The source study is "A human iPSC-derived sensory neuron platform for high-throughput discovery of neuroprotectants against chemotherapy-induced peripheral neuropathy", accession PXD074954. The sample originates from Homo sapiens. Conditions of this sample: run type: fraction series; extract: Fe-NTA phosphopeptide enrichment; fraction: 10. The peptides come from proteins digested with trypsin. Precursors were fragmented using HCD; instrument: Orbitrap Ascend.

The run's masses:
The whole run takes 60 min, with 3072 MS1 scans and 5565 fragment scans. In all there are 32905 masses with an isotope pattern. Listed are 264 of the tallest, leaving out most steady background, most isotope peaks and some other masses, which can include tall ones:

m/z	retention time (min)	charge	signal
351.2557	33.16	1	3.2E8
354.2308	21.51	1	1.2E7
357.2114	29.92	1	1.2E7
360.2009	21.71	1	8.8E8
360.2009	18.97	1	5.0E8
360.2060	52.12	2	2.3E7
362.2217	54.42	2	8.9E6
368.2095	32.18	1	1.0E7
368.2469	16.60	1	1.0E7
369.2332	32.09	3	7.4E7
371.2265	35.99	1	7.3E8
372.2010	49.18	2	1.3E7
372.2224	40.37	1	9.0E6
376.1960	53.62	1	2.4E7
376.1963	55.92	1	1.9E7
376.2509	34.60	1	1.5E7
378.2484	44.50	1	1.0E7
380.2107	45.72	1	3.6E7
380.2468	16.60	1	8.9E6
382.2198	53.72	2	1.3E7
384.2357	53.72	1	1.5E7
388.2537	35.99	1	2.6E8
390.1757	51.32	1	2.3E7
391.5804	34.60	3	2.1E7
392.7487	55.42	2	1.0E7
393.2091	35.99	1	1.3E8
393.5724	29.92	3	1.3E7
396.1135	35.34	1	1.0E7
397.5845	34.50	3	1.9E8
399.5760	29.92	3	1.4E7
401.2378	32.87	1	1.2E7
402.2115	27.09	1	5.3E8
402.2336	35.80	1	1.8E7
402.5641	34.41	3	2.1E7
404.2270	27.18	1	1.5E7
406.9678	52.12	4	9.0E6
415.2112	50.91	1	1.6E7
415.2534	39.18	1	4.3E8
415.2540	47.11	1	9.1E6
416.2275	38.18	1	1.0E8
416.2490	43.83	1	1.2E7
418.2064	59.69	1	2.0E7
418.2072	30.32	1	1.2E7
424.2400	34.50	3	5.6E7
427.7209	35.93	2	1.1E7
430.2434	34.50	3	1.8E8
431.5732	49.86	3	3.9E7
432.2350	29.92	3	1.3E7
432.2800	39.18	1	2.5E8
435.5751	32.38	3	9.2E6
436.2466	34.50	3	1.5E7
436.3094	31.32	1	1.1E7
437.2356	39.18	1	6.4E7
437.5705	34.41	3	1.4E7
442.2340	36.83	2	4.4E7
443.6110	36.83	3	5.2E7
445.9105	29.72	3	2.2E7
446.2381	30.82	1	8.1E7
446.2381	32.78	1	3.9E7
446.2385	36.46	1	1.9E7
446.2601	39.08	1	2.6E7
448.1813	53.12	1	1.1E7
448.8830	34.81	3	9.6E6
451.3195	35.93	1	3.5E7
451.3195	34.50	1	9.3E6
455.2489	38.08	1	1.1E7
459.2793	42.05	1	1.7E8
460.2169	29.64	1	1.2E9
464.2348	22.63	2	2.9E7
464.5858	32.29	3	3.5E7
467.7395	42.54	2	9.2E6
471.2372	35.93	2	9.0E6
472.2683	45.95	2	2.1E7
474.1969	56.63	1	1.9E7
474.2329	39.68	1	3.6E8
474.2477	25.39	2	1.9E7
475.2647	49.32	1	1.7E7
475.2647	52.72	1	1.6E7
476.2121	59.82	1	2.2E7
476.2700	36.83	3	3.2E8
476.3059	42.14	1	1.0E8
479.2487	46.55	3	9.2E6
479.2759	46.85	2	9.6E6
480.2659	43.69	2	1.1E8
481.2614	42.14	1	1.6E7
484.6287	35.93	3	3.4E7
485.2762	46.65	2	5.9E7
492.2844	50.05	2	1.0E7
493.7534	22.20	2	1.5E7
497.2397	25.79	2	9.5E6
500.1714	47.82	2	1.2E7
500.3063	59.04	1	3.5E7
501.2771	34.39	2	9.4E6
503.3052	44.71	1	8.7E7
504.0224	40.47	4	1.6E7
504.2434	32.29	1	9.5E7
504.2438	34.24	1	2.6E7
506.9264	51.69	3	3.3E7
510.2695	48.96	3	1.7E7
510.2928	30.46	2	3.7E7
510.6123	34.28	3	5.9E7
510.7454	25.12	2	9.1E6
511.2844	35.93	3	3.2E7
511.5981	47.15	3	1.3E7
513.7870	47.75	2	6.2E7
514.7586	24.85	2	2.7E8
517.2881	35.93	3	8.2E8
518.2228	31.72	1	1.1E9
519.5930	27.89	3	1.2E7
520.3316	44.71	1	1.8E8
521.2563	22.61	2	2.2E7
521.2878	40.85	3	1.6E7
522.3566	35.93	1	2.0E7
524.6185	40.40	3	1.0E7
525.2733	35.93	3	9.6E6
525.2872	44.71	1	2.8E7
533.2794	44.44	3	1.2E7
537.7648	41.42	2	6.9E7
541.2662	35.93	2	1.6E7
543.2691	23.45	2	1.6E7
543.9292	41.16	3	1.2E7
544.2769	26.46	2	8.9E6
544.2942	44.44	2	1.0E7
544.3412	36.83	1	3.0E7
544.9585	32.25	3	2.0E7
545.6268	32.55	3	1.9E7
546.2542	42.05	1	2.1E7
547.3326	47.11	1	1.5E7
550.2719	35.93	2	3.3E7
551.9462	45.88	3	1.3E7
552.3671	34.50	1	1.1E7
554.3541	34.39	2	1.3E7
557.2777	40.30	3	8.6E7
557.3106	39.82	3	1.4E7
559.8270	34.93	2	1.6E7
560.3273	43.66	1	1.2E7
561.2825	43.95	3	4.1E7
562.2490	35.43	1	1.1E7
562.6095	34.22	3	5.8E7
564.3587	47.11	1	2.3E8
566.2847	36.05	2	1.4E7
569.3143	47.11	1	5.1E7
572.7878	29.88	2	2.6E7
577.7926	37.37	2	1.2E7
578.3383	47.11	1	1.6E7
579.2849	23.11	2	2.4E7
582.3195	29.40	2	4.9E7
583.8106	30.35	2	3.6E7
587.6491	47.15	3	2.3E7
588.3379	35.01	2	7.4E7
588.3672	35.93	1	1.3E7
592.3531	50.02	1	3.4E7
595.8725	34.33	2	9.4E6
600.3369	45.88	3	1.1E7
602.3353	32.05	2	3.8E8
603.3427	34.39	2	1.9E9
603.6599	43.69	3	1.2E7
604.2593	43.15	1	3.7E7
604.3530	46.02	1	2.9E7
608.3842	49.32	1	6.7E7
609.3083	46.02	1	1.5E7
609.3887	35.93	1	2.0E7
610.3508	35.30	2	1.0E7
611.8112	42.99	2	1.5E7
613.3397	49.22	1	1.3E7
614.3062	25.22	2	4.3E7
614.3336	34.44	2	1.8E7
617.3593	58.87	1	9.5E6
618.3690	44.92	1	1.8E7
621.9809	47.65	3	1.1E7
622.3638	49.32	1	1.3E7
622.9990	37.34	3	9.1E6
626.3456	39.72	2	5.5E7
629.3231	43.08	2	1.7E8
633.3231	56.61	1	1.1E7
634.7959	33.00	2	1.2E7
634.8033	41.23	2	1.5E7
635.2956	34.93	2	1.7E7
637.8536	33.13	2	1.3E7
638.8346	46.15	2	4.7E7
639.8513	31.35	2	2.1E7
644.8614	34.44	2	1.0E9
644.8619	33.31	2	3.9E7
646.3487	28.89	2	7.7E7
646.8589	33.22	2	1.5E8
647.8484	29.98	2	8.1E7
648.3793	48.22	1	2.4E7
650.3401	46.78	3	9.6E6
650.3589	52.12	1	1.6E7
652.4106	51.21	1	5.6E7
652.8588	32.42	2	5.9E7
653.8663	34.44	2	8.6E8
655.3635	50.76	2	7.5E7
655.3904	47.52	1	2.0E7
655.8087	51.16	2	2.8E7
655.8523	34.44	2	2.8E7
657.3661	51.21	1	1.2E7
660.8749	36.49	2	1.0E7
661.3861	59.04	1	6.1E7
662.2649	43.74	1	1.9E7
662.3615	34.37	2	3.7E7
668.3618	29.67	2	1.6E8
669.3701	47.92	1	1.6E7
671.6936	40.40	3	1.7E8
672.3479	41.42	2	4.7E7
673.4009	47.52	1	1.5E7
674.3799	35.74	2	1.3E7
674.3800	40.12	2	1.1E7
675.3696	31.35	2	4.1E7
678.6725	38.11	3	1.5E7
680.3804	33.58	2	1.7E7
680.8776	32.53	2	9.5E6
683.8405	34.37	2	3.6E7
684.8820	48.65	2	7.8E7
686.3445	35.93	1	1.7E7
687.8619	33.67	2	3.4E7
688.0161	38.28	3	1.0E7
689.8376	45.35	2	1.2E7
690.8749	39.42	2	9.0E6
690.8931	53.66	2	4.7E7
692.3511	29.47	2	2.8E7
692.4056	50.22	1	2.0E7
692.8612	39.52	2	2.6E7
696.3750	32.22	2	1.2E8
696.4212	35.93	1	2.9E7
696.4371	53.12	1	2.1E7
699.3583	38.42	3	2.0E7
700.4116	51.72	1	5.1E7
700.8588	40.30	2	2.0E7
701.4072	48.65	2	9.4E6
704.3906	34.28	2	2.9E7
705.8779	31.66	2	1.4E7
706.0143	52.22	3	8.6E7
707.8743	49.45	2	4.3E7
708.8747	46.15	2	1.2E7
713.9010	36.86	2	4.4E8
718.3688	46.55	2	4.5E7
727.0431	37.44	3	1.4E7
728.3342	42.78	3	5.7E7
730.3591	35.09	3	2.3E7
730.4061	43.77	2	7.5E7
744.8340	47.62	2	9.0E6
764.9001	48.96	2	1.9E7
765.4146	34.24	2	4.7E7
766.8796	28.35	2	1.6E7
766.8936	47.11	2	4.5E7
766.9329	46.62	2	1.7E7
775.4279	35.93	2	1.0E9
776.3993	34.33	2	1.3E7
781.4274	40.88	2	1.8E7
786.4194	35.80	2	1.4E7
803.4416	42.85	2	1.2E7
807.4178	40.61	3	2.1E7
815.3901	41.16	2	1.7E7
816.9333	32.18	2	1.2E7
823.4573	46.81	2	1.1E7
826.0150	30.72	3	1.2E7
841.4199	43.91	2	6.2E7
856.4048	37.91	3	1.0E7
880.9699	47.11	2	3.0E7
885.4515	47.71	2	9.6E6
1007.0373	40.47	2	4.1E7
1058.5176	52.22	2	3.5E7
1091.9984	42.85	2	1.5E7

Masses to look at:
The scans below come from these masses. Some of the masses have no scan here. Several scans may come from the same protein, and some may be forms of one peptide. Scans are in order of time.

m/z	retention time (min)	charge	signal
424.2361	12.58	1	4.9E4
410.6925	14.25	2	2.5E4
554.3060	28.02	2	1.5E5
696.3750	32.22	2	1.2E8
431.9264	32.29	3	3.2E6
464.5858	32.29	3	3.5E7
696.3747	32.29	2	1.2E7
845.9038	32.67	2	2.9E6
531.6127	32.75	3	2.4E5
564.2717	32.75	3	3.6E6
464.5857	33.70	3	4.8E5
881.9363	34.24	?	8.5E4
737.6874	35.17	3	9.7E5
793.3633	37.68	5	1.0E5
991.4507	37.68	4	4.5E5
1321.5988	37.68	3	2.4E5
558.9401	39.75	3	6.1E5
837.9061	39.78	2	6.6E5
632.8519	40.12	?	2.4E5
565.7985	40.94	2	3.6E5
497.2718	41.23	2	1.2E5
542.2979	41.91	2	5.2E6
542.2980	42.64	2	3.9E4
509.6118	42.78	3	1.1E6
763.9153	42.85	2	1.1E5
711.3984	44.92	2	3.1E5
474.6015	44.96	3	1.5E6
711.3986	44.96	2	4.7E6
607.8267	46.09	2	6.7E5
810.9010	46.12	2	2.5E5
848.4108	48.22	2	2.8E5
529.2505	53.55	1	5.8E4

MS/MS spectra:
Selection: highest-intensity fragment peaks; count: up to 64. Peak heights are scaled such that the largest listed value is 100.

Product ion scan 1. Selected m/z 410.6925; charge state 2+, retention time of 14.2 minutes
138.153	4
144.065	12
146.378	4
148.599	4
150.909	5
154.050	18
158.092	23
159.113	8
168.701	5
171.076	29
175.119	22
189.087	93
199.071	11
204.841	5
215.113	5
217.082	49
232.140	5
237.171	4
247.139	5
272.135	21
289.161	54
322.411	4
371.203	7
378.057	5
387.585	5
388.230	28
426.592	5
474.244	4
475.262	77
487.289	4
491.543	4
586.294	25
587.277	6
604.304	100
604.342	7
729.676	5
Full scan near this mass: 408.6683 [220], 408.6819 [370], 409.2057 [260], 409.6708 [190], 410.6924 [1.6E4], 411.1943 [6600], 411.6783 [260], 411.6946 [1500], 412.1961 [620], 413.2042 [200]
Annotated peaks: 175.119 y(1); 232.140 y(2); 289.161 y(3); 388.230 y(4); 158.092 y(1)-NH3; 215.113 y(2)-NH3; 272.135 y(3)-NH3; 371.203 y(4)-NH3
Peptide: [Acetyl]-M[Oxidation]GWVGGR
Confidence: 0.75
Protein: Conserved oligomeric Golgi complex subunit 5 (COG5, Q9UP83), if the peptide is right

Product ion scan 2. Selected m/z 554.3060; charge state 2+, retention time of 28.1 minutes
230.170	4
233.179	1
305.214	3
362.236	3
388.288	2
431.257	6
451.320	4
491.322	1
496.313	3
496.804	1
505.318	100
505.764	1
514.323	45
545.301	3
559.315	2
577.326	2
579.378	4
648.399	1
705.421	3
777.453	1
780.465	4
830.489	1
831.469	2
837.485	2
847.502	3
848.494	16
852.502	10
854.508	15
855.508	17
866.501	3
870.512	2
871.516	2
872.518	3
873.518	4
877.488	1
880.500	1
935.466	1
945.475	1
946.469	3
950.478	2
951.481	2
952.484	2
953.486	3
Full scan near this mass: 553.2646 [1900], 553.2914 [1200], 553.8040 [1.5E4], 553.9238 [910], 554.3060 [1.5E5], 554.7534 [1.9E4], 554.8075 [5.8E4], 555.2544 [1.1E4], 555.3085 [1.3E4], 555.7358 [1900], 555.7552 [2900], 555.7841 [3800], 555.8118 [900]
Annotated peaks: none
Peptide: not identified

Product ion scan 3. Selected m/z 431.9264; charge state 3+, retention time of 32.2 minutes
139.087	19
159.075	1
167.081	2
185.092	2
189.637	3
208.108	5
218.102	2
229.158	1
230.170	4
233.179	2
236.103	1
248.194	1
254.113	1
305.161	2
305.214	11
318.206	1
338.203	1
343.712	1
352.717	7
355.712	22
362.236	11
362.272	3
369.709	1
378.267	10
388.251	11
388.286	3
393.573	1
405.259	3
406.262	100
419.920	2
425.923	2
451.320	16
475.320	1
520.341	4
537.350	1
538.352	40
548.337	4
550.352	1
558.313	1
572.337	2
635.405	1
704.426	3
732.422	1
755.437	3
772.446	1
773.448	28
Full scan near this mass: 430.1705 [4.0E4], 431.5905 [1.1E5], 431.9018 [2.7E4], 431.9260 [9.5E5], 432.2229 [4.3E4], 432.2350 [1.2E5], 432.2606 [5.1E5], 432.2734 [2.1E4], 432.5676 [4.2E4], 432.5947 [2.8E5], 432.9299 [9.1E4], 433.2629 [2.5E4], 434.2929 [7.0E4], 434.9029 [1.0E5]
Annotated peaks: 451.320 y(1); 538.352 y(2); 635.405 y(3); 318.206 y(3)²⁺; 704.426 y(4); 352.717 y(4)²⁺; 406.262 b(1); 520.341 y(2)-H2O; 343.712 y(4)-H2O²⁺; 773.448 y(5)-H2O; 572.337 b(3)-H2O; 378.267 a(1); 475.320 a(2); 425.923 precursor-H2O³⁺; 139.087 int. S[Dehydrated]P-CO; 167.081 int. S[Dehydrated]P; 185.092 int. PS; 236.103 int. PSS[Dehydrated]-H2O; 254.113 int. PSS[Dehydrated]; 305.214 tag ion
Peptide: [TMTpro]-TPSS[Dehydrated]PSK[TMTpro]
Confidence: 0.80
Other contenders: [TMTpro]-TPS[Dehydrated]SPSK[TMTpro] (0.05)
Protein: Transforming acidic coiled-coil-containing protein 2 (TACC2, O95359)

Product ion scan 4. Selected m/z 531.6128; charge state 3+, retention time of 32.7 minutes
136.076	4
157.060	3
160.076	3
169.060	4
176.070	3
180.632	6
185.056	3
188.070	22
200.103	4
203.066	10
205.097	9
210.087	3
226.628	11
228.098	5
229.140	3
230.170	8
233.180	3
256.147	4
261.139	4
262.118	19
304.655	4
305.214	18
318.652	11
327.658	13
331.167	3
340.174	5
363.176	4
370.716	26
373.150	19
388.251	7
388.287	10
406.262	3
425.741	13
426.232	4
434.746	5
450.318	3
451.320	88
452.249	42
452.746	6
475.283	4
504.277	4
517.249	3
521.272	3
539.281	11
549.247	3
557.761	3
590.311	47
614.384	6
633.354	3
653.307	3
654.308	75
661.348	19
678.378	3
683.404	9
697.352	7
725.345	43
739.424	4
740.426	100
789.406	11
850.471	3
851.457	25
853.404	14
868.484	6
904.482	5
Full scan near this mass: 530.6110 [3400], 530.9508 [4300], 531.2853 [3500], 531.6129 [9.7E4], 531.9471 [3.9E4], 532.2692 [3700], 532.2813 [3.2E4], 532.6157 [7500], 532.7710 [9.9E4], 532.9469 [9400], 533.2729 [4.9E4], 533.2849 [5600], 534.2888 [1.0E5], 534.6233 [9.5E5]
Annotated peaks: 451.320 y(1); 614.384 y(2); 683.404 y(3); 740.426 y(4); 370.716 y(4)²⁺; 868.484 y(5); 434.746 y(5)²⁺; 452.249 b(1); 539.281 b(2); 654.308 b(3); 725.345 b(4); 853.404 b(5); 850.471 y(5)-H2O; 851.457 y(5)-NH3; 425.741 y(5)-H2O²⁺; 426.232 y(5)-NH3²⁺; 475.283 b(2)-CH4SO; 521.272 b(2)-H2O; 590.311 b(3)-CH4SO; 661.348 b(4)-CH4SO; 789.406 b(5)-CH4SO; 697.352 a(4); 185.056 int. SD-H2O; 200.103 int. AQ; 203.066 int. SD; 136.076 Y immonium; 305.214 tag ion
Peptide: [TMTpro]-M[Oxidation]SDAQGS[Dehydrated]YK[TMTpro]
Confidence: 0.90
Protein: Protein KIBRA (WWC1, Q8IX03)

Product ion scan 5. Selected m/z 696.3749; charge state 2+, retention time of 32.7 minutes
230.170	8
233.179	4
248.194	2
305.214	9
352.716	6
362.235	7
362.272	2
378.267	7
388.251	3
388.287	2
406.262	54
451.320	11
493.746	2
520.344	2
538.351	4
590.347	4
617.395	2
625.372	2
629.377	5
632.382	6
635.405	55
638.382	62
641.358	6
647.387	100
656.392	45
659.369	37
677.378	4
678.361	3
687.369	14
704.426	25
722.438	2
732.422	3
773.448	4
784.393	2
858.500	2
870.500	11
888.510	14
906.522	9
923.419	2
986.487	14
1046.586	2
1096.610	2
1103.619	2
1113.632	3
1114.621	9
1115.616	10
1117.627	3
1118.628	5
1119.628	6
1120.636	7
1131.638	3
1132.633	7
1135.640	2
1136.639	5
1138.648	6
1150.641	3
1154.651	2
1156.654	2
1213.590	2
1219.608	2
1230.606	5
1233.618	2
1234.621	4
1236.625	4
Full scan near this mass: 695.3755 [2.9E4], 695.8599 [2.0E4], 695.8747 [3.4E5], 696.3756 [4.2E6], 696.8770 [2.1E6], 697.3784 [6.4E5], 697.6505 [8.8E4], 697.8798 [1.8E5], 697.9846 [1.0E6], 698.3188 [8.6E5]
Annotated peaks: 451.320 y(1); 538.351 y(2); 635.405 y(3); 986.487 y(6); 493.746 y(6)²⁺; 406.262 b(1); 590.347 b(3); 520.344 y(2)-H2O; 617.395 y(3)-H2O; 704.426 y(4)-H3PO4; 784.393 y(4)-H2O; 352.716 y(4)-H3PO4²⁺; 888.510 y(6)-H3PO4; 659.369 b(4)-H3PO4; 923.419 b(6)-H2O; 378.267 a(1); 647.387 precursor-H3PO4²⁺; 687.369 precursor-H2O²⁺; 305.214 tag ion
Peptide: [TMTpro]-TPSS[Phospho]PSK[TMTpro]
Confidence: 0.99
Protein: Transforming acidic coiled-coil-containing protein 2 (TACC2, O95359)

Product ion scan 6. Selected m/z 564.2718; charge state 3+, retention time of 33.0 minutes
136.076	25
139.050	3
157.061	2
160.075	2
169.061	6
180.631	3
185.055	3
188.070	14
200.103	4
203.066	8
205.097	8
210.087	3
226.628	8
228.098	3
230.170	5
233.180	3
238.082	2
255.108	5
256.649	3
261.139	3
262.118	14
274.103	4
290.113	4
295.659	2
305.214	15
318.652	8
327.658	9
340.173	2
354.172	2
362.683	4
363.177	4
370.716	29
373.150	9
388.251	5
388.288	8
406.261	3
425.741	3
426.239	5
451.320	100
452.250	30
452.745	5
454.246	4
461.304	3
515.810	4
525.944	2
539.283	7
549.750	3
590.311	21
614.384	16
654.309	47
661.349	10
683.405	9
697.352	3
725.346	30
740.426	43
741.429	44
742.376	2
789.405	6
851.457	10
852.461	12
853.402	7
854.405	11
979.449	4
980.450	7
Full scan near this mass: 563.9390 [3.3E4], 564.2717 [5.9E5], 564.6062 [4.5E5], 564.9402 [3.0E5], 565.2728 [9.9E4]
Compared with scan 4, this peptide measures about 97.98 Da heavier. The peaks in common include that scan's b(1), b(2), b(3), b(4), b(5), y(1) and y(2).
Annotated peaks: 451.320 y(1); 614.384 y(2); 452.250 b(1); 539.283 b(2); 654.309 b(3); 725.346 b(4); 853.402 b(5); 683.405 y(3)-H3PO4; 740.426 y(4)-H3PO4; 370.716 y(4)-H3PO4²⁺; 590.311 b(3)-CH4SO; 661.349 b(4)-CH4SO; 789.405 b(5)-CH4SO; 979.449 b(7)-H3PO4; 697.352 a(4); 185.055 int. SD-H2O; 200.103 int. AQ; 203.066 int. SD; 274.103 int. SDA; 136.076 Y immonium; 305.214 tag ion
Peptide: [TMTpro]-M[Oxidation]SDAQGS[Phospho]YK[TMTpro]
Confidence: 0.99
Protein: Protein KIBRA (WWC1, Q8IX03)

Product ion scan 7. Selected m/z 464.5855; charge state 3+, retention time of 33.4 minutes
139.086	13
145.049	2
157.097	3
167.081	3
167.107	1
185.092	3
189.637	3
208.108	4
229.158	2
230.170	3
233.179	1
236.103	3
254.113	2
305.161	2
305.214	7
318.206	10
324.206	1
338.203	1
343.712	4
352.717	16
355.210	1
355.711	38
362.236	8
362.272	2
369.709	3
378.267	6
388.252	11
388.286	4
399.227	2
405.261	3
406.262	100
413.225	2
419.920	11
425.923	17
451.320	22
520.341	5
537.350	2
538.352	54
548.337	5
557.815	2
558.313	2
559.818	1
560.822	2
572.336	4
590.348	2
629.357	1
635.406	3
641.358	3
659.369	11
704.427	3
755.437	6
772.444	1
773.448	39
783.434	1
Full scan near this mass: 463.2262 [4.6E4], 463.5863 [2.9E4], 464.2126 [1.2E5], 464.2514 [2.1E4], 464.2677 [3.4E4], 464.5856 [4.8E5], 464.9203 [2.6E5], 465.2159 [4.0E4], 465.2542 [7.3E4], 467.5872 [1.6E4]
Same neutral mass as scan 5, at another charge. Shared peaks include that scan's b(1), b(3), y(1), y(2) and y(3).
Annotated peaks: 451.320 y(1); 538.352 y(2); 635.406 y(3); 318.206 y(3)²⁺; 406.262 b(1); 590.348 b(3); 520.341 y(2)-H2O; 704.427 y(4)-H3PO4; 352.717 y(4)-H3PO4²⁺; 572.336 b(3)-H2O; 659.369 b(4)-H3PO4; 378.267 a(1); 157.097 int. PS-CO; 167.081 int. PS-H2O; 185.092 int. PS; 305.214 tag ion
Peptide: [TMTpro]-TPSS[Phospho]PSK[TMTpro]
Confidence: 0.98
Protein: Transforming acidic coiled-coil-containing protein 2 (TACC2, O95359)

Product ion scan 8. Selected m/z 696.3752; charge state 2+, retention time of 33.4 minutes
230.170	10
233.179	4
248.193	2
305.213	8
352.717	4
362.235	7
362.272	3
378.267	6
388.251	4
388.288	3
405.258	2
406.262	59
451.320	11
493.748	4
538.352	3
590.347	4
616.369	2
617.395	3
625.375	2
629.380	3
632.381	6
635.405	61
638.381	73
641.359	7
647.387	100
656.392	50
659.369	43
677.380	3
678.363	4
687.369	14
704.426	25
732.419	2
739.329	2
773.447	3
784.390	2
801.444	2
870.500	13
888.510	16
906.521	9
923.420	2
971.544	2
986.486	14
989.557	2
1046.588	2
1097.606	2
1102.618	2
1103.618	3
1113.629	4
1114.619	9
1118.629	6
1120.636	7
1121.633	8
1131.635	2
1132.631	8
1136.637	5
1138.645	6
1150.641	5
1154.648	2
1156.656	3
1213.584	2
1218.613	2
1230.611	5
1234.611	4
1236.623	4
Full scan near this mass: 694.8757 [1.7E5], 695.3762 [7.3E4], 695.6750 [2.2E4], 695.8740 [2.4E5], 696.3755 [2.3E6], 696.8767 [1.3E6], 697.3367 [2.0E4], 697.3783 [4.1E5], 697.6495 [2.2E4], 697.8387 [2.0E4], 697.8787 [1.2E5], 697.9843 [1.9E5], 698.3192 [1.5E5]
Same precursor as scan 5. The peaks in common include scan 5's b(1), b(3), y(1), y(2), y(3), y(6) and y(6)²⁺.
Annotated peaks: 451.320 y(1); 538.352 y(2); 635.405 y(3); 986.486 y(6); 493.748 y(6)²⁺; 406.262 b(1); 590.347 b(3); 617.395 y(3)-H2O; 704.426 y(4)-H3PO4; 784.390 y(4)-H2O; 352.717 y(4)-H3PO4²⁺; 888.510 y(6)-H3PO4; 659.369 b(4)-H3PO4; 739.329 b(4)-H2O; 923.420 b(6)-H2O; 378.267 a(1); 647.387 precursor-H3PO4²⁺; 687.369 precursor-H2O²⁺; 305.213 tag ion
Peptide: [TMTpro]-TPSS[Phospho]PSK[TMTpro]
Confidence: 0.99
Protein: Transforming acidic coiled-coil-containing protein 2 (TACC2, O95359)

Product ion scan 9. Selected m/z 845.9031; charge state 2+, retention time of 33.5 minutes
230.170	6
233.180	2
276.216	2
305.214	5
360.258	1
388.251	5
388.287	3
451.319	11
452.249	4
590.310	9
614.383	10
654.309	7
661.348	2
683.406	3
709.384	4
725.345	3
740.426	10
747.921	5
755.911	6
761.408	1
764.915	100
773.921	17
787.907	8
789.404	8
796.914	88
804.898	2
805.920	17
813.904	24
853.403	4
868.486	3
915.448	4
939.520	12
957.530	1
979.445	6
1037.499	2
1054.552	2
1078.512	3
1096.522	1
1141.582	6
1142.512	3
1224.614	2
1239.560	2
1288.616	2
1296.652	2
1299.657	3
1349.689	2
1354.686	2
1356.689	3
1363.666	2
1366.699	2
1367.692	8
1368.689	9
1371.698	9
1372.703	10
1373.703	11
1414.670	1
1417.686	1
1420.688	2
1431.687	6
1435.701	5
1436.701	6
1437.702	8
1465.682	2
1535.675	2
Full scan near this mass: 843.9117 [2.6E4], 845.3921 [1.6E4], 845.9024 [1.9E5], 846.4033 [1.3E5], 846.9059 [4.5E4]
Same neutral mass as scan 6, at another charge. Shared peaks include that scan's b(1), b(3), b(4), b(5), y(1) and y(2).
Annotated peaks: 451.319 y(1); 614.383 y(2); 1037.499 y(6); 1239.560 y(8); 452.249 b(1); 654.309 b(3); 725.345 b(4); 853.403 b(5); 683.406 y(3)-H3PO4; 740.426 y(4)-H3PO4; 868.486 y(5)-H3PO4; 939.520 y(6)-H3PO4; 1054.552 y(7)-H3PO4; 1141.582 y(8)-H3PO4; 590.310 b(3)-CH4SO; 661.348 b(4)-CH4SO; 789.404 b(5)-CH4SO; 979.445 b(7)-H3PO4; 1142.512 b(8)-H3PO4; 796.914 precursor-H3PO4²⁺; 813.904 precursor-CH4SO²⁺; 305.214 tag ion
Peptide: [TMTpro]-M[Oxidation]SDAQGS[Phospho]YK[TMTpro]
Confidence: 0.99
Protein: Protein KIBRA (WWC1, Q8IX03)

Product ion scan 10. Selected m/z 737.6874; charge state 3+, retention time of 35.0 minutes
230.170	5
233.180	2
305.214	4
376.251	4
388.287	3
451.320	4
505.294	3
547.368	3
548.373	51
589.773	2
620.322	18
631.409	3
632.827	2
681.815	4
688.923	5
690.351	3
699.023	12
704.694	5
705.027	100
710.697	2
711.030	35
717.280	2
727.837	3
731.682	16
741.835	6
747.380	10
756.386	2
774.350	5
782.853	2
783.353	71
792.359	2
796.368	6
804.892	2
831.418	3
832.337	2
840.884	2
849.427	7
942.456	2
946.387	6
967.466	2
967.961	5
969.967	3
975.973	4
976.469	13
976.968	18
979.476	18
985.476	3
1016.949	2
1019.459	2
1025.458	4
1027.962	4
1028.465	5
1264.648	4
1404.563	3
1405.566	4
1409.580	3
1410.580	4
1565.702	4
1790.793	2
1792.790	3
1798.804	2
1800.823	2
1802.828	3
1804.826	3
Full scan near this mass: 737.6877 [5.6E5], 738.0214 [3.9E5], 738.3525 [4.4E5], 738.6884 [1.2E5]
Annotated peaks: none
Peptide: unknown

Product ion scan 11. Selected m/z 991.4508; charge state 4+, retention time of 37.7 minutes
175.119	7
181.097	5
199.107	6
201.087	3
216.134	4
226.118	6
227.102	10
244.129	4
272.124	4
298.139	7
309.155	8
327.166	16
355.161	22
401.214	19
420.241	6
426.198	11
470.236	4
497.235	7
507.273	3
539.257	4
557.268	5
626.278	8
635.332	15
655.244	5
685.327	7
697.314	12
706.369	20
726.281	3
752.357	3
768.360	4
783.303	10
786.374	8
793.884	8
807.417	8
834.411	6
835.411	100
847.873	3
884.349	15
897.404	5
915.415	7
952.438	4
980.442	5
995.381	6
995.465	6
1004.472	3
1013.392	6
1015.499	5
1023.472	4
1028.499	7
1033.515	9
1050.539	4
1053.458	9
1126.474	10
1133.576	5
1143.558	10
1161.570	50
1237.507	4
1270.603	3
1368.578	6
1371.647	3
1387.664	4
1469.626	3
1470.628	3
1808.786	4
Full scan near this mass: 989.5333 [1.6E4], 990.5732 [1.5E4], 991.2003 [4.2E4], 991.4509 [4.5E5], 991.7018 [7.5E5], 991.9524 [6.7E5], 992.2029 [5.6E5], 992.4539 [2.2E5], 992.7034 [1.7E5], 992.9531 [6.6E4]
Annotated peaks: 175.119 y(1); 401.214 y(3); 655.244 y(5); 726.281 y(6); 783.303 y(7); 884.349 y(8); 1013.392 y(9); 1126.474 y(10); 1368.578 y(12); 1469.626 y(13); 847.873 y(15)²⁺; 1808.786 y(17); 1053.458 y(20)²⁺; 420.241 b(1); 507.273 b(2); 635.332 b(3); 706.369 b(4); 835.411 b(5); 1033.515 b(7); 1161.570 b(8); 1387.664 b(10); 470.236 y(4)-H3PO4; 557.268 y(5)-H3PO4; 685.327 y(7)-H3PO4; 786.374 y(8)-H3PO4; 915.415 y(9)-H3PO4; 995.381 y(9)-H2O; 1028.499 y(10)-H3PO4; 1237.507 y(11)-NH3; 1270.603 y(12)-H3PO4; 1371.647 y(13)-H3PO4; 1004.472 y(20)-H3PO4²⁺; 1015.499 b(7)-H2O; 1143.558 b(8)-H2O; 807.417 a(5); 1133.576 a(8); 181.097 int. PT-H2O; 199.107 int. PT; 201.087 int. AE; 226.118 int. QP; 227.102 int. EP; 272.124 int. AAE; 298.139 int. AEP; 309.155 int. PTQ-H2O; 327.166 int. PTQ; 355.161 int. QPE; 426.198 int. QAEP; 497.235 int. PEQAA; 626.278 int. PEQAAE; 1470.628 y(13)+i
Peptide: [TMTpro]-DSQAEPTQPEQAAEAPAEGGPQTNQLETGASS[Phospho]PER
Confidence: 0.95
Protein: Zinc finger and BTB domain-containing protein 20 (ZBTB20, Q9HC78)

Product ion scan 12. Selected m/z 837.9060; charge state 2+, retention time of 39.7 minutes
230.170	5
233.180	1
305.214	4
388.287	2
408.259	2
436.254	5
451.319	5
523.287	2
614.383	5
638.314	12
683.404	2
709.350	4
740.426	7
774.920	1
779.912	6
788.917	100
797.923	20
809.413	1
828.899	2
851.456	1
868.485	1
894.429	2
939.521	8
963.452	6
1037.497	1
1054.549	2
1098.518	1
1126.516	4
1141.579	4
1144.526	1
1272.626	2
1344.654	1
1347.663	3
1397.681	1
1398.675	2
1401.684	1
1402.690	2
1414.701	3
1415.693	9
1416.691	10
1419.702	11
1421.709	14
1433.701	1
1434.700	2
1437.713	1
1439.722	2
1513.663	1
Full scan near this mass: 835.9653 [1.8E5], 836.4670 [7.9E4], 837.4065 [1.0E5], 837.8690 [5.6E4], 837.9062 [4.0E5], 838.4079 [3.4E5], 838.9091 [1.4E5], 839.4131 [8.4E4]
Compared with scan 9, the neutral mass is about 15.99 Da lighter. Recurring here: that scan's y(1), y(2) and y(6). Shifted by that mass: scan 9's b(1) to 436.254, b(3) to 638.314, b(4) to 709.350.
Annotated peaks: 451.319 y(1); 614.383 y(2); 1037.497 y(6); 436.254 b(1); 523.287 b(2); 638.314 b(3); 709.350 b(4); 894.429 b(6); 683.404 y(3)-H3PO4; 740.426 y(4)-H3PO4; 868.485 y(5)-H3PO4; 939.521 y(6)-H3PO4; 1054.549 y(7)-H3PO4; 1141.579 y(8)-H3PO4; 963.452 b(7)-H3PO4; 1126.516 b(8)-H3PO4; 408.259 a(1); 788.917 precursor-H3PO4²⁺; 828.899 precursor-H2O²⁺; 305.214 tag ion
Peptide: [TMTpro]-MSDAQGS[Phospho]YK[TMTpro]
Confidence: 0.99
Protein: Protein KIBRA (WWC1, Q8IX03)

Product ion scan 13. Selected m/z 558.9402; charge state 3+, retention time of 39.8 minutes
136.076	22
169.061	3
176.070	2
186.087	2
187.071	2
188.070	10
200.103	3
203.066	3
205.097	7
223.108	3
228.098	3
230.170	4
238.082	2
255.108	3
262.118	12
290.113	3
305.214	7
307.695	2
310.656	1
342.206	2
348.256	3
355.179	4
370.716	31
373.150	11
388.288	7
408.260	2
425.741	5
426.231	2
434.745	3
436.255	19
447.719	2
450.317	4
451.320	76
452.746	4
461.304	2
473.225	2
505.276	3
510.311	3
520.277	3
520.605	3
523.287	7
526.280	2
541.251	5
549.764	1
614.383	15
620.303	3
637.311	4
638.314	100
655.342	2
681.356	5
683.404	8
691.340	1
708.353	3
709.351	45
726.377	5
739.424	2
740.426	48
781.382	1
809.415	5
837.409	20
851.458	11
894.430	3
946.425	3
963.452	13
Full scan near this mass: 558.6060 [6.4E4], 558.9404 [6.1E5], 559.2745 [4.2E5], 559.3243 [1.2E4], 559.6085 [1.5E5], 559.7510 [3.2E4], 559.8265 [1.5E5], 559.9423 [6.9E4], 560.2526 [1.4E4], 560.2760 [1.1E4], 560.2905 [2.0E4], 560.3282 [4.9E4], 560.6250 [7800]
The same neutral mass as scan 12, at another charge and at about the same time. The peaks in common include that scan's b(1), b(2), b(3), b(4), b(6), y(1) and y(2).
Annotated peaks: 451.320 y(1); 614.383 y(2); 307.695 y(2)²⁺; 781.382 y(3); 436.255 b(1); 523.287 b(2); 638.314 b(3); 709.351 b(4); 837.409 b(5); 894.430 b(6); 683.404 y(3)-H3PO4; 342.206 y(3)-H3PO4²⁺; 740.426 y(4)-H3PO4; 370.716 y(4)-H3PO4²⁺; 434.745 y(5)-H3PO4²⁺; 505.276 b(2)-H2O; 620.303 b(3)-H2O; 691.340 b(4)-H2O; 963.452 b(7)-H3PO4; 408.260 a(1); 681.356 a(4); 809.415 a(5); 526.280 precursor-H3PO4³⁺; 186.087 int. QG; 187.071 int. DA; 200.103 int. AQ; 203.066 int. SD; 136.076 Y immonium; 305.214 tag ion
Peptide: [TMTpro]-MSDAQGS[Phospho]YK[TMTpro]
Confidence: 0.99
Protein: Protein KIBRA (WWC1, Q8IX03)

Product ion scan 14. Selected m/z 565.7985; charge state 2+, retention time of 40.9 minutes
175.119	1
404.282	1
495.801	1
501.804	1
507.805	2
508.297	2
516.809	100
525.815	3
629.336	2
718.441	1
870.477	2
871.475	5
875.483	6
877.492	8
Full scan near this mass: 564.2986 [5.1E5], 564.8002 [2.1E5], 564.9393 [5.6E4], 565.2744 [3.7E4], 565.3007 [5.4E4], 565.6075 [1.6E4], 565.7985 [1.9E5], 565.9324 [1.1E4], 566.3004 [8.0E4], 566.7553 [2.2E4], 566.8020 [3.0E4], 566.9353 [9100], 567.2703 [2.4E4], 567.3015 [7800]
Annotated peaks: 175.119 y(1); 404.282 b(1); 718.441 b(5); 629.336 y(7)-H3PO4; 516.809 precursor-H3PO4²⁺
Peptide: [TMTpro]-VSLGGAS[Phospho]R
Confidence: 0.60
Protein: Ubiquitin-protein ligase E3C (UBE3C, Q15386), if the peptide is right

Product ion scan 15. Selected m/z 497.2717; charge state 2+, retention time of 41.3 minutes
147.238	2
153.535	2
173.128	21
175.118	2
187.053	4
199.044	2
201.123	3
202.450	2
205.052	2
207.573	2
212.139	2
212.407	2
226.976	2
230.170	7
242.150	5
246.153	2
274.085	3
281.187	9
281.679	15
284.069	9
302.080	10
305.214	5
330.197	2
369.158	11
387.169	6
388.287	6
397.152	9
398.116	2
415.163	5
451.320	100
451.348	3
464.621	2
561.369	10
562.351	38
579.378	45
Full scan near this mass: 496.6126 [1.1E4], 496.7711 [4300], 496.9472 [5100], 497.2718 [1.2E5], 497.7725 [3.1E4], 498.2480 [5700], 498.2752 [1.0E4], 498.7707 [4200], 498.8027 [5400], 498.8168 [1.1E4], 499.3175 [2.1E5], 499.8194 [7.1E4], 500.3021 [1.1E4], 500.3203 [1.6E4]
Annotated peaks: none
Peptide: not identified

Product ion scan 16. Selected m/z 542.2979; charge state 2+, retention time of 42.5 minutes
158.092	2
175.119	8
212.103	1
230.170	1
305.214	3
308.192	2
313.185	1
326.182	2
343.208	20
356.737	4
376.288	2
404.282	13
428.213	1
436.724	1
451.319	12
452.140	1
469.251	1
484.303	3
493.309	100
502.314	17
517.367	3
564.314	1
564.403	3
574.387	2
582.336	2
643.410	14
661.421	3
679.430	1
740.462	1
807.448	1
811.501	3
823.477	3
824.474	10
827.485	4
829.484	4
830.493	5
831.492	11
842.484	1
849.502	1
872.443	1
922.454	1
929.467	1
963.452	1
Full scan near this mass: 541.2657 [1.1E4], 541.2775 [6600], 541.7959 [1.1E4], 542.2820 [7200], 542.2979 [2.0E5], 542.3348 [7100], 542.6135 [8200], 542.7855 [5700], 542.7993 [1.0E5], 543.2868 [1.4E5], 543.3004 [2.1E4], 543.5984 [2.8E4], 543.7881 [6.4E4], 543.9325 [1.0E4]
Annotated peaks: 175.119 y(1); 343.208 y(3); 404.282 b(1); 517.367 b(2); 574.387 b(3); 158.092 y(1)-NH3; 326.182 y(3)-NH3; 469.251 y(5)-H3PO4; 582.336 y(6)-H3PO4; 643.410 b(4)-H3PO4; 740.462 b(5)-H3PO4; 811.501 b(6)-H3PO4; 376.288 a(1); 493.309 precursor-H3PO4²⁺; 305.214 tag ion
Peptide: [TMTpro]-VLGS[Phospho]PAR
Confidence: 0.99
Protein: Non-homologous end joining factor IFFO1 (IFFO1, Q0D2I5)

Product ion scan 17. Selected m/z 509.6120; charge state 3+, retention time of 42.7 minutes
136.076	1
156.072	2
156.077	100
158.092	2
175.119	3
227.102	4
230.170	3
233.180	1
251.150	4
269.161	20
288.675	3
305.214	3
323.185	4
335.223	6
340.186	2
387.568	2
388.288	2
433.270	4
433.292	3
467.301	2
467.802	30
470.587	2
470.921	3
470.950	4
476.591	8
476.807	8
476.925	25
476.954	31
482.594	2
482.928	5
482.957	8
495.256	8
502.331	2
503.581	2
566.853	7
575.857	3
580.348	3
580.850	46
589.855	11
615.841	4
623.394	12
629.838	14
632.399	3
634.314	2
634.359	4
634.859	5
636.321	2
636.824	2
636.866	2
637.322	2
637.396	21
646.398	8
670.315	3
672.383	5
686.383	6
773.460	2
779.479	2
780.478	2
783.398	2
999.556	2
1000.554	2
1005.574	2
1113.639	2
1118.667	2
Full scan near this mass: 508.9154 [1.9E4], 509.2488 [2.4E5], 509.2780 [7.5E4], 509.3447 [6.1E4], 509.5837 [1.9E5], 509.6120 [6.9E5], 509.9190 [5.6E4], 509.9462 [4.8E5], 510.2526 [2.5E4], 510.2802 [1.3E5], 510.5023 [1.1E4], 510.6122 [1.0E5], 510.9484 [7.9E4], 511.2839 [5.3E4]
Annotated peaks: 156.077 y(1); 269.161 y(2); 495.256 y(4); 433.270 b(1); 433.292 b(2)²⁺; 629.838 b(5)²⁺; 686.383 b(6)²⁺; 251.150 y(2)-H2O; 467.802 b(3)-H3PO4²⁺; 580.850 b(5)-H3PO4²⁺; 637.396 b(6)-H3PO4²⁺; 476.954 precursor-H3PO4³⁺; 227.102 int. PE; 340.186 int. PEI; 305.214 tag ion
Peptide: [TMTpro]-QK[TMTpro]S[Phospho]PEIH
Confidence: 0.98
Protein: Bcl-2-associated transcription factor 1 (BCLAF1, Q9NYF8)

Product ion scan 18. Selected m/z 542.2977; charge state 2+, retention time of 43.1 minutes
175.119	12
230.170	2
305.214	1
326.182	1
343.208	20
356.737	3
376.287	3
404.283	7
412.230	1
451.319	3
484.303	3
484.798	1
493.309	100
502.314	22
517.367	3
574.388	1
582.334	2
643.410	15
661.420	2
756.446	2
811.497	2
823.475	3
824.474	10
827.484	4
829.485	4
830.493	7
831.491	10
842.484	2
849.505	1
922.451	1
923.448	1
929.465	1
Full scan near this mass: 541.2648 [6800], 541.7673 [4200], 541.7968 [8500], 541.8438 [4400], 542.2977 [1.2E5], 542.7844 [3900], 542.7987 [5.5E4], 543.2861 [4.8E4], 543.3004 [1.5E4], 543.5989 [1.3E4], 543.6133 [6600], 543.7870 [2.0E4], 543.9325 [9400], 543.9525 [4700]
Same precursor as scan 16. Recurring here: that scan's b(1), b(2), b(3), y(1) and y(3).
Annotated peaks: 175.119 y(1); 343.208 y(3); 404.283 b(1); 517.367 b(2); 574.388 b(3); 326.182 y(3)-NH3; 412.230 y(4)-H3PO4; 582.334 y(6)-H3PO4; 643.410 b(4)-H3PO4; 811.497 b(6)-H3PO4; 376.287 a(1); 493.309 precursor-H3PO4²⁺; 305.214 tag ion
Peptide: [TMTpro]-VLGS[Phospho]PAR
Confidence: 0.95
Protein: Non-homologous end joining factor IFFO1 (IFFO1, Q0D2I5)

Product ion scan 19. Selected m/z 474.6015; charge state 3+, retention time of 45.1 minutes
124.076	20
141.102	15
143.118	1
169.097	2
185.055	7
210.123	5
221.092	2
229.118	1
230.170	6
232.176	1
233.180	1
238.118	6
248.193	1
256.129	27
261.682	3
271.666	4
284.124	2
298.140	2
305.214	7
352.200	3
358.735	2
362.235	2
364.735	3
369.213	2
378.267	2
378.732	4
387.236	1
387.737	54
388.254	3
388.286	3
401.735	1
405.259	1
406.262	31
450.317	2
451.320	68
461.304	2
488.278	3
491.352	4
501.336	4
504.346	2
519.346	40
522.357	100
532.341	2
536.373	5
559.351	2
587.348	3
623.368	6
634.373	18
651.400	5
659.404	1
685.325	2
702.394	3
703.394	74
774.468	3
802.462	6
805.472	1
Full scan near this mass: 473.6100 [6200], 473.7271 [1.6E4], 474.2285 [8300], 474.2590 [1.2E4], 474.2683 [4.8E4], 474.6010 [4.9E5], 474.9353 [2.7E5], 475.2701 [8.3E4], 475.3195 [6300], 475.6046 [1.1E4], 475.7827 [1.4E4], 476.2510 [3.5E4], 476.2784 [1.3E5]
Annotated peaks: 451.320 y(1); 522.357 y(2); 261.682 y(2)²⁺; 406.262 b(1); 519.346 b(2); 634.373 b(3); 504.346 y(2)-H2O; 805.472 y(5)-H3PO4; 501.336 b(2)-H2O; 703.394 b(4)-H3PO4; 802.462 b(5)-H3PO4; 378.267 a(1); 491.352 a(2); 229.118 int. LD; 305.214 tag ion
Peptide: [TMTpro]-TLDS[Phospho]VAK[TMTpro]
Confidence: 0.99
Protein: Prelamin-A/C (LMNA, P02545)

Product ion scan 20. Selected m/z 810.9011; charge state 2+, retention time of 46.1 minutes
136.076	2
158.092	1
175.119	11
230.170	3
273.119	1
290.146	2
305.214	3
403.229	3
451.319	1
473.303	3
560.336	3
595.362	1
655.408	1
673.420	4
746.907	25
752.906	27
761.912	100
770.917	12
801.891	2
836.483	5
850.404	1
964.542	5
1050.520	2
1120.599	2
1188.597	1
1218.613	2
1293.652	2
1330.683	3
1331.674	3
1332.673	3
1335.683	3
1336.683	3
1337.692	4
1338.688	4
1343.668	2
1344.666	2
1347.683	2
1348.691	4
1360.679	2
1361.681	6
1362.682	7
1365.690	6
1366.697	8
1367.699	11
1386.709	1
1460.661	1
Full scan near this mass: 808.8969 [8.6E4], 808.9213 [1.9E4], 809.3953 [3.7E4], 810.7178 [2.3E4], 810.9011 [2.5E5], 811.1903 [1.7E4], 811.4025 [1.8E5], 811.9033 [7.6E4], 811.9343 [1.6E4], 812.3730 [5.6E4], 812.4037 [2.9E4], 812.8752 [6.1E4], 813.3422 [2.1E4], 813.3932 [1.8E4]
Annotated peaks: 175.119 y(1); 290.146 y(2); 403.229 y(3); 473.303 b(2); 560.336 b(3); 673.420 b(4); 836.483 b(5); 964.542 b(6); 158.092 y(1)-NH3; 273.119 y(2)-NH3; 850.404 y(7)-H3PO4; 1050.520 y(9)-H3PO4; 655.408 b(4)-H2O; 1120.599 b(8)-H3PO4; 761.912 precursor-H3PO4²⁺; 801.891 precursor-H2O²⁺; 136.076 Y immonium; 305.214 tag ion
Peptide: [TMTpro]-PASLYQS[Phospho]SIDR
Confidence: 0.60
Other contenders: [TMTpro]-PASLYQSS[Phospho]IDR (0.40)
Protein: Sorbin and SH3 domain-containing protein 2 (SORBS2, O94875)

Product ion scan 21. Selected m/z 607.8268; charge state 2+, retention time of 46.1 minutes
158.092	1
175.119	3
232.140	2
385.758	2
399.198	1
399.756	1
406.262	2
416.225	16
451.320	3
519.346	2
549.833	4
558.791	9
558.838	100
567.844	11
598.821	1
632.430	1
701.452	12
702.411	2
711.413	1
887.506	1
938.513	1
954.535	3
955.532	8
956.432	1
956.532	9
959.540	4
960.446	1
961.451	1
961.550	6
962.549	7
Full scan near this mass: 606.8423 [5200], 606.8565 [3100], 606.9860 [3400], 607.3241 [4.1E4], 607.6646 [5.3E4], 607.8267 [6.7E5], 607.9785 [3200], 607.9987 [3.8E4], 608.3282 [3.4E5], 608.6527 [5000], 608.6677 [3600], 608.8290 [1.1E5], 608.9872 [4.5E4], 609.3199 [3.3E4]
Annotated peaks: 175.119 y(1); 232.140 y(2); 416.225 y(4); 406.262 b(1); 519.346 b(2); 632.430 b(3); 158.092 y(1)-NH3; 399.198 y(4)-NH3; 711.413 y(7)-H3PO4; 701.452 b(4)-H3PO4; 558.838 precursor-H3PO4²⁺; 598.821 precursor-H2O²⁺
Peptide: [TMTpro]-TLLS[Phospho]PSGR
Confidence: 0.99
Protein: Cyclin-dependent kinase-like 5 (CDKL5, O76039)

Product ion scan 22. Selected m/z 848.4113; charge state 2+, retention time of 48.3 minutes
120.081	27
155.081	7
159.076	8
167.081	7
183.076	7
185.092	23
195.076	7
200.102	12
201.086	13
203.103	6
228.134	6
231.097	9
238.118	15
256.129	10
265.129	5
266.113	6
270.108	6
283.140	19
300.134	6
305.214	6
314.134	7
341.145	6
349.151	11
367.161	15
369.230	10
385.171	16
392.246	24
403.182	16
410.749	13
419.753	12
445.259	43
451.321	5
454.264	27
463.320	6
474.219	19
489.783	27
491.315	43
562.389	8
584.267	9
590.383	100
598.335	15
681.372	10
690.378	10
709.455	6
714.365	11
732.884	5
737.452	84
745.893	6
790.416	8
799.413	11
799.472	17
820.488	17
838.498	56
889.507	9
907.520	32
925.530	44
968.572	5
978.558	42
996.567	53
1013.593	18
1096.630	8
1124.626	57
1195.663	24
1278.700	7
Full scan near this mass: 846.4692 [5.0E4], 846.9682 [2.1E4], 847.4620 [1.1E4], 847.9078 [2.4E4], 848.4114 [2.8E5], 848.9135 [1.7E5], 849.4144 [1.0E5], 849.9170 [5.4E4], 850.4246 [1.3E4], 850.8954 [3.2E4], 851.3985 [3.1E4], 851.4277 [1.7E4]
Annotated peaks: 392.246 b(1); 491.315 b(2); 590.383 b(3); 737.452 b(4); 838.498 b(5); 925.530 b(6); 996.567 b(7); 1124.626 b(8); 1195.663 b(9); 201.086 y(2)-H2O; 403.182 y(4)-H3PO4; 474.219 y(5)-H3PO4; 820.488 b(5)-H2O; 907.520 b(6)-H2O; 978.558 b(7)-H2O; 1278.700 b(10)-H3PO4; 463.320 a(2); 562.389 a(3); 709.455 a(4); 968.572 a(7); 1096.630 a(8); 159.076 int. SA; 200.102 int. AQ; 203.103 int. TE-CO; 231.097 int. TE; 120.081 F immonium; 305.214 tag ion
Peptide: [TMTpro]-SVVFTSAQAT[Phospho]TEA
Confidence: 0.65
Other contenders: [TMTpro]-SVVFTSAQATT[Phospho]EA (0.35)
Protein: Carbonic anhydrase 14 (CA14, Q9ULX7)

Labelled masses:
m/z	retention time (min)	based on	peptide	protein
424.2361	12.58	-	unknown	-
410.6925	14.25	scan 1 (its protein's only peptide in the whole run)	[Acetyl]-M[Oxidation]GWVGGR (uncertain)	COG5, if the peptide is right (rests on one peptide)
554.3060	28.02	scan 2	unknown	-
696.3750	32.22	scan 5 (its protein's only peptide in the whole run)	[TMTpro]-TPSS[Phospho]PSK[TMTpro]	TACC2 (rests on one peptide)
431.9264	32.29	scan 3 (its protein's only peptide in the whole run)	[TMTpro]-TPSS[Dehydrated]PSK[TMTpro] (site uncertain)	TACC2 (rests on one peptide)
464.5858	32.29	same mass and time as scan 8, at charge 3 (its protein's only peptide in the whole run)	[TMTpro]-TPSS[Phospho]PSK[TMTpro]	TACC2 (rests on one peptide)
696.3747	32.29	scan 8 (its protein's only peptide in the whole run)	[TMTpro]-TPSS[Phospho]PSK[TMTpro]	TACC2 (rests on one peptide)
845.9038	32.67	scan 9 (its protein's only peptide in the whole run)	[TMTpro]-M[Oxidation]SDAQGS[Phospho]YK[TMTpro]	WWC1 (rests on one peptide)
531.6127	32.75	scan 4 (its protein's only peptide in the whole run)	[TMTpro]-M[Oxidation]SDAQGS[Dehydrated]YK[TMTpro]	WWC1 (rests on one peptide)
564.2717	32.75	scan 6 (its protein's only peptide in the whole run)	[TMTpro]-M[Oxidation]SDAQGS[Phospho]YK[TMTpro]	WWC1 (rests on one peptide)
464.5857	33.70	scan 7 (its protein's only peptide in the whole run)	[TMTpro]-TPSS[Phospho]PSK[TMTpro]	TACC2 (rests on one peptide)
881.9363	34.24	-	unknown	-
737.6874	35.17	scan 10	unknown	-
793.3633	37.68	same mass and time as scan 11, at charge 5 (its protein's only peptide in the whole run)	[TMTpro]-DSQAEPTQPEQAAEAPAEGGPQTNQLETGASS[Phospho]PER	ZBTB20 (rests on one peptide)
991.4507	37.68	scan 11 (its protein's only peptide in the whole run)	[TMTpro]-DSQAEPTQPEQAAEAPAEGGPQTNQLETGASS[Phospho]PER	ZBTB20 (rests on one peptide)
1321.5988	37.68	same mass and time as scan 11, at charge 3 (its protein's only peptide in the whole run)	[TMTpro]-DSQAEPTQPEQAAEAPAEGGPQTNQLETGASS[Phospho]PER	ZBTB20 (rests on one peptide)
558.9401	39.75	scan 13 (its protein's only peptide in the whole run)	[TMTpro]-MSDAQGS[Phospho]YK[TMTpro]	WWC1 (rests on one peptide)
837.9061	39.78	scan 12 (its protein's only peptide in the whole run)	[TMTpro]-MSDAQGS[Phospho]YK[TMTpro]	WWC1 (rests on one peptide)
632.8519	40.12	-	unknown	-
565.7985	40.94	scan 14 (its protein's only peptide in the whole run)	[TMTpro]-VSLGGAS[Phospho]R (uncertain)	UBE3C, if the peptide is right (rests on one peptide)
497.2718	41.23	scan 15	unknown	-
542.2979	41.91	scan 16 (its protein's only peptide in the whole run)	[TMTpro]-VLGS[Phospho]PAR	IFFO1 (rests on one peptide)
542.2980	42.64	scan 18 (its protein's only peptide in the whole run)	[TMTpro]-VLGS[Phospho]PAR	IFFO1 (rests on one peptide)
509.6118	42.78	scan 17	[TMTpro]-QK[TMTpro]S[Phospho]PEIH	BCLAF1
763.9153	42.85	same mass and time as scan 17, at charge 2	[TMTpro]-QK[TMTpro]S[Phospho]PEIH	BCLAF1
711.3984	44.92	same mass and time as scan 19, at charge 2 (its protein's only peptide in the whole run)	[TMTpro]-TLDS[Phospho]VAK[TMTpro]	LMNA (rests on one peptide)
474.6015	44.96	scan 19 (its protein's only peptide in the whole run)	[TMTpro]-TLDS[Phospho]VAK[TMTpro]	LMNA (rests on one peptide)
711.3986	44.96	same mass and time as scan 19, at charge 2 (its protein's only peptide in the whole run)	[TMTpro]-TLDS[Phospho]VAK[TMTpro]	LMNA (rests on one peptide)
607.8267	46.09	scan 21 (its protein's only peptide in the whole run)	[TMTpro]-TLLS[Phospho]PSGR	CDKL5 (rests on one peptide)
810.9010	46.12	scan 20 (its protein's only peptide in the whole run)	[TMTpro]-PASLYQS[Phospho]SIDR (site uncertain)	SORBS2 (rests on one peptide)
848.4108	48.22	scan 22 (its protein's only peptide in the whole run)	[TMTpro]-SVVFTSAQAT[Phospho]TEA (site uncertain)	CA14 (rests on one peptide)
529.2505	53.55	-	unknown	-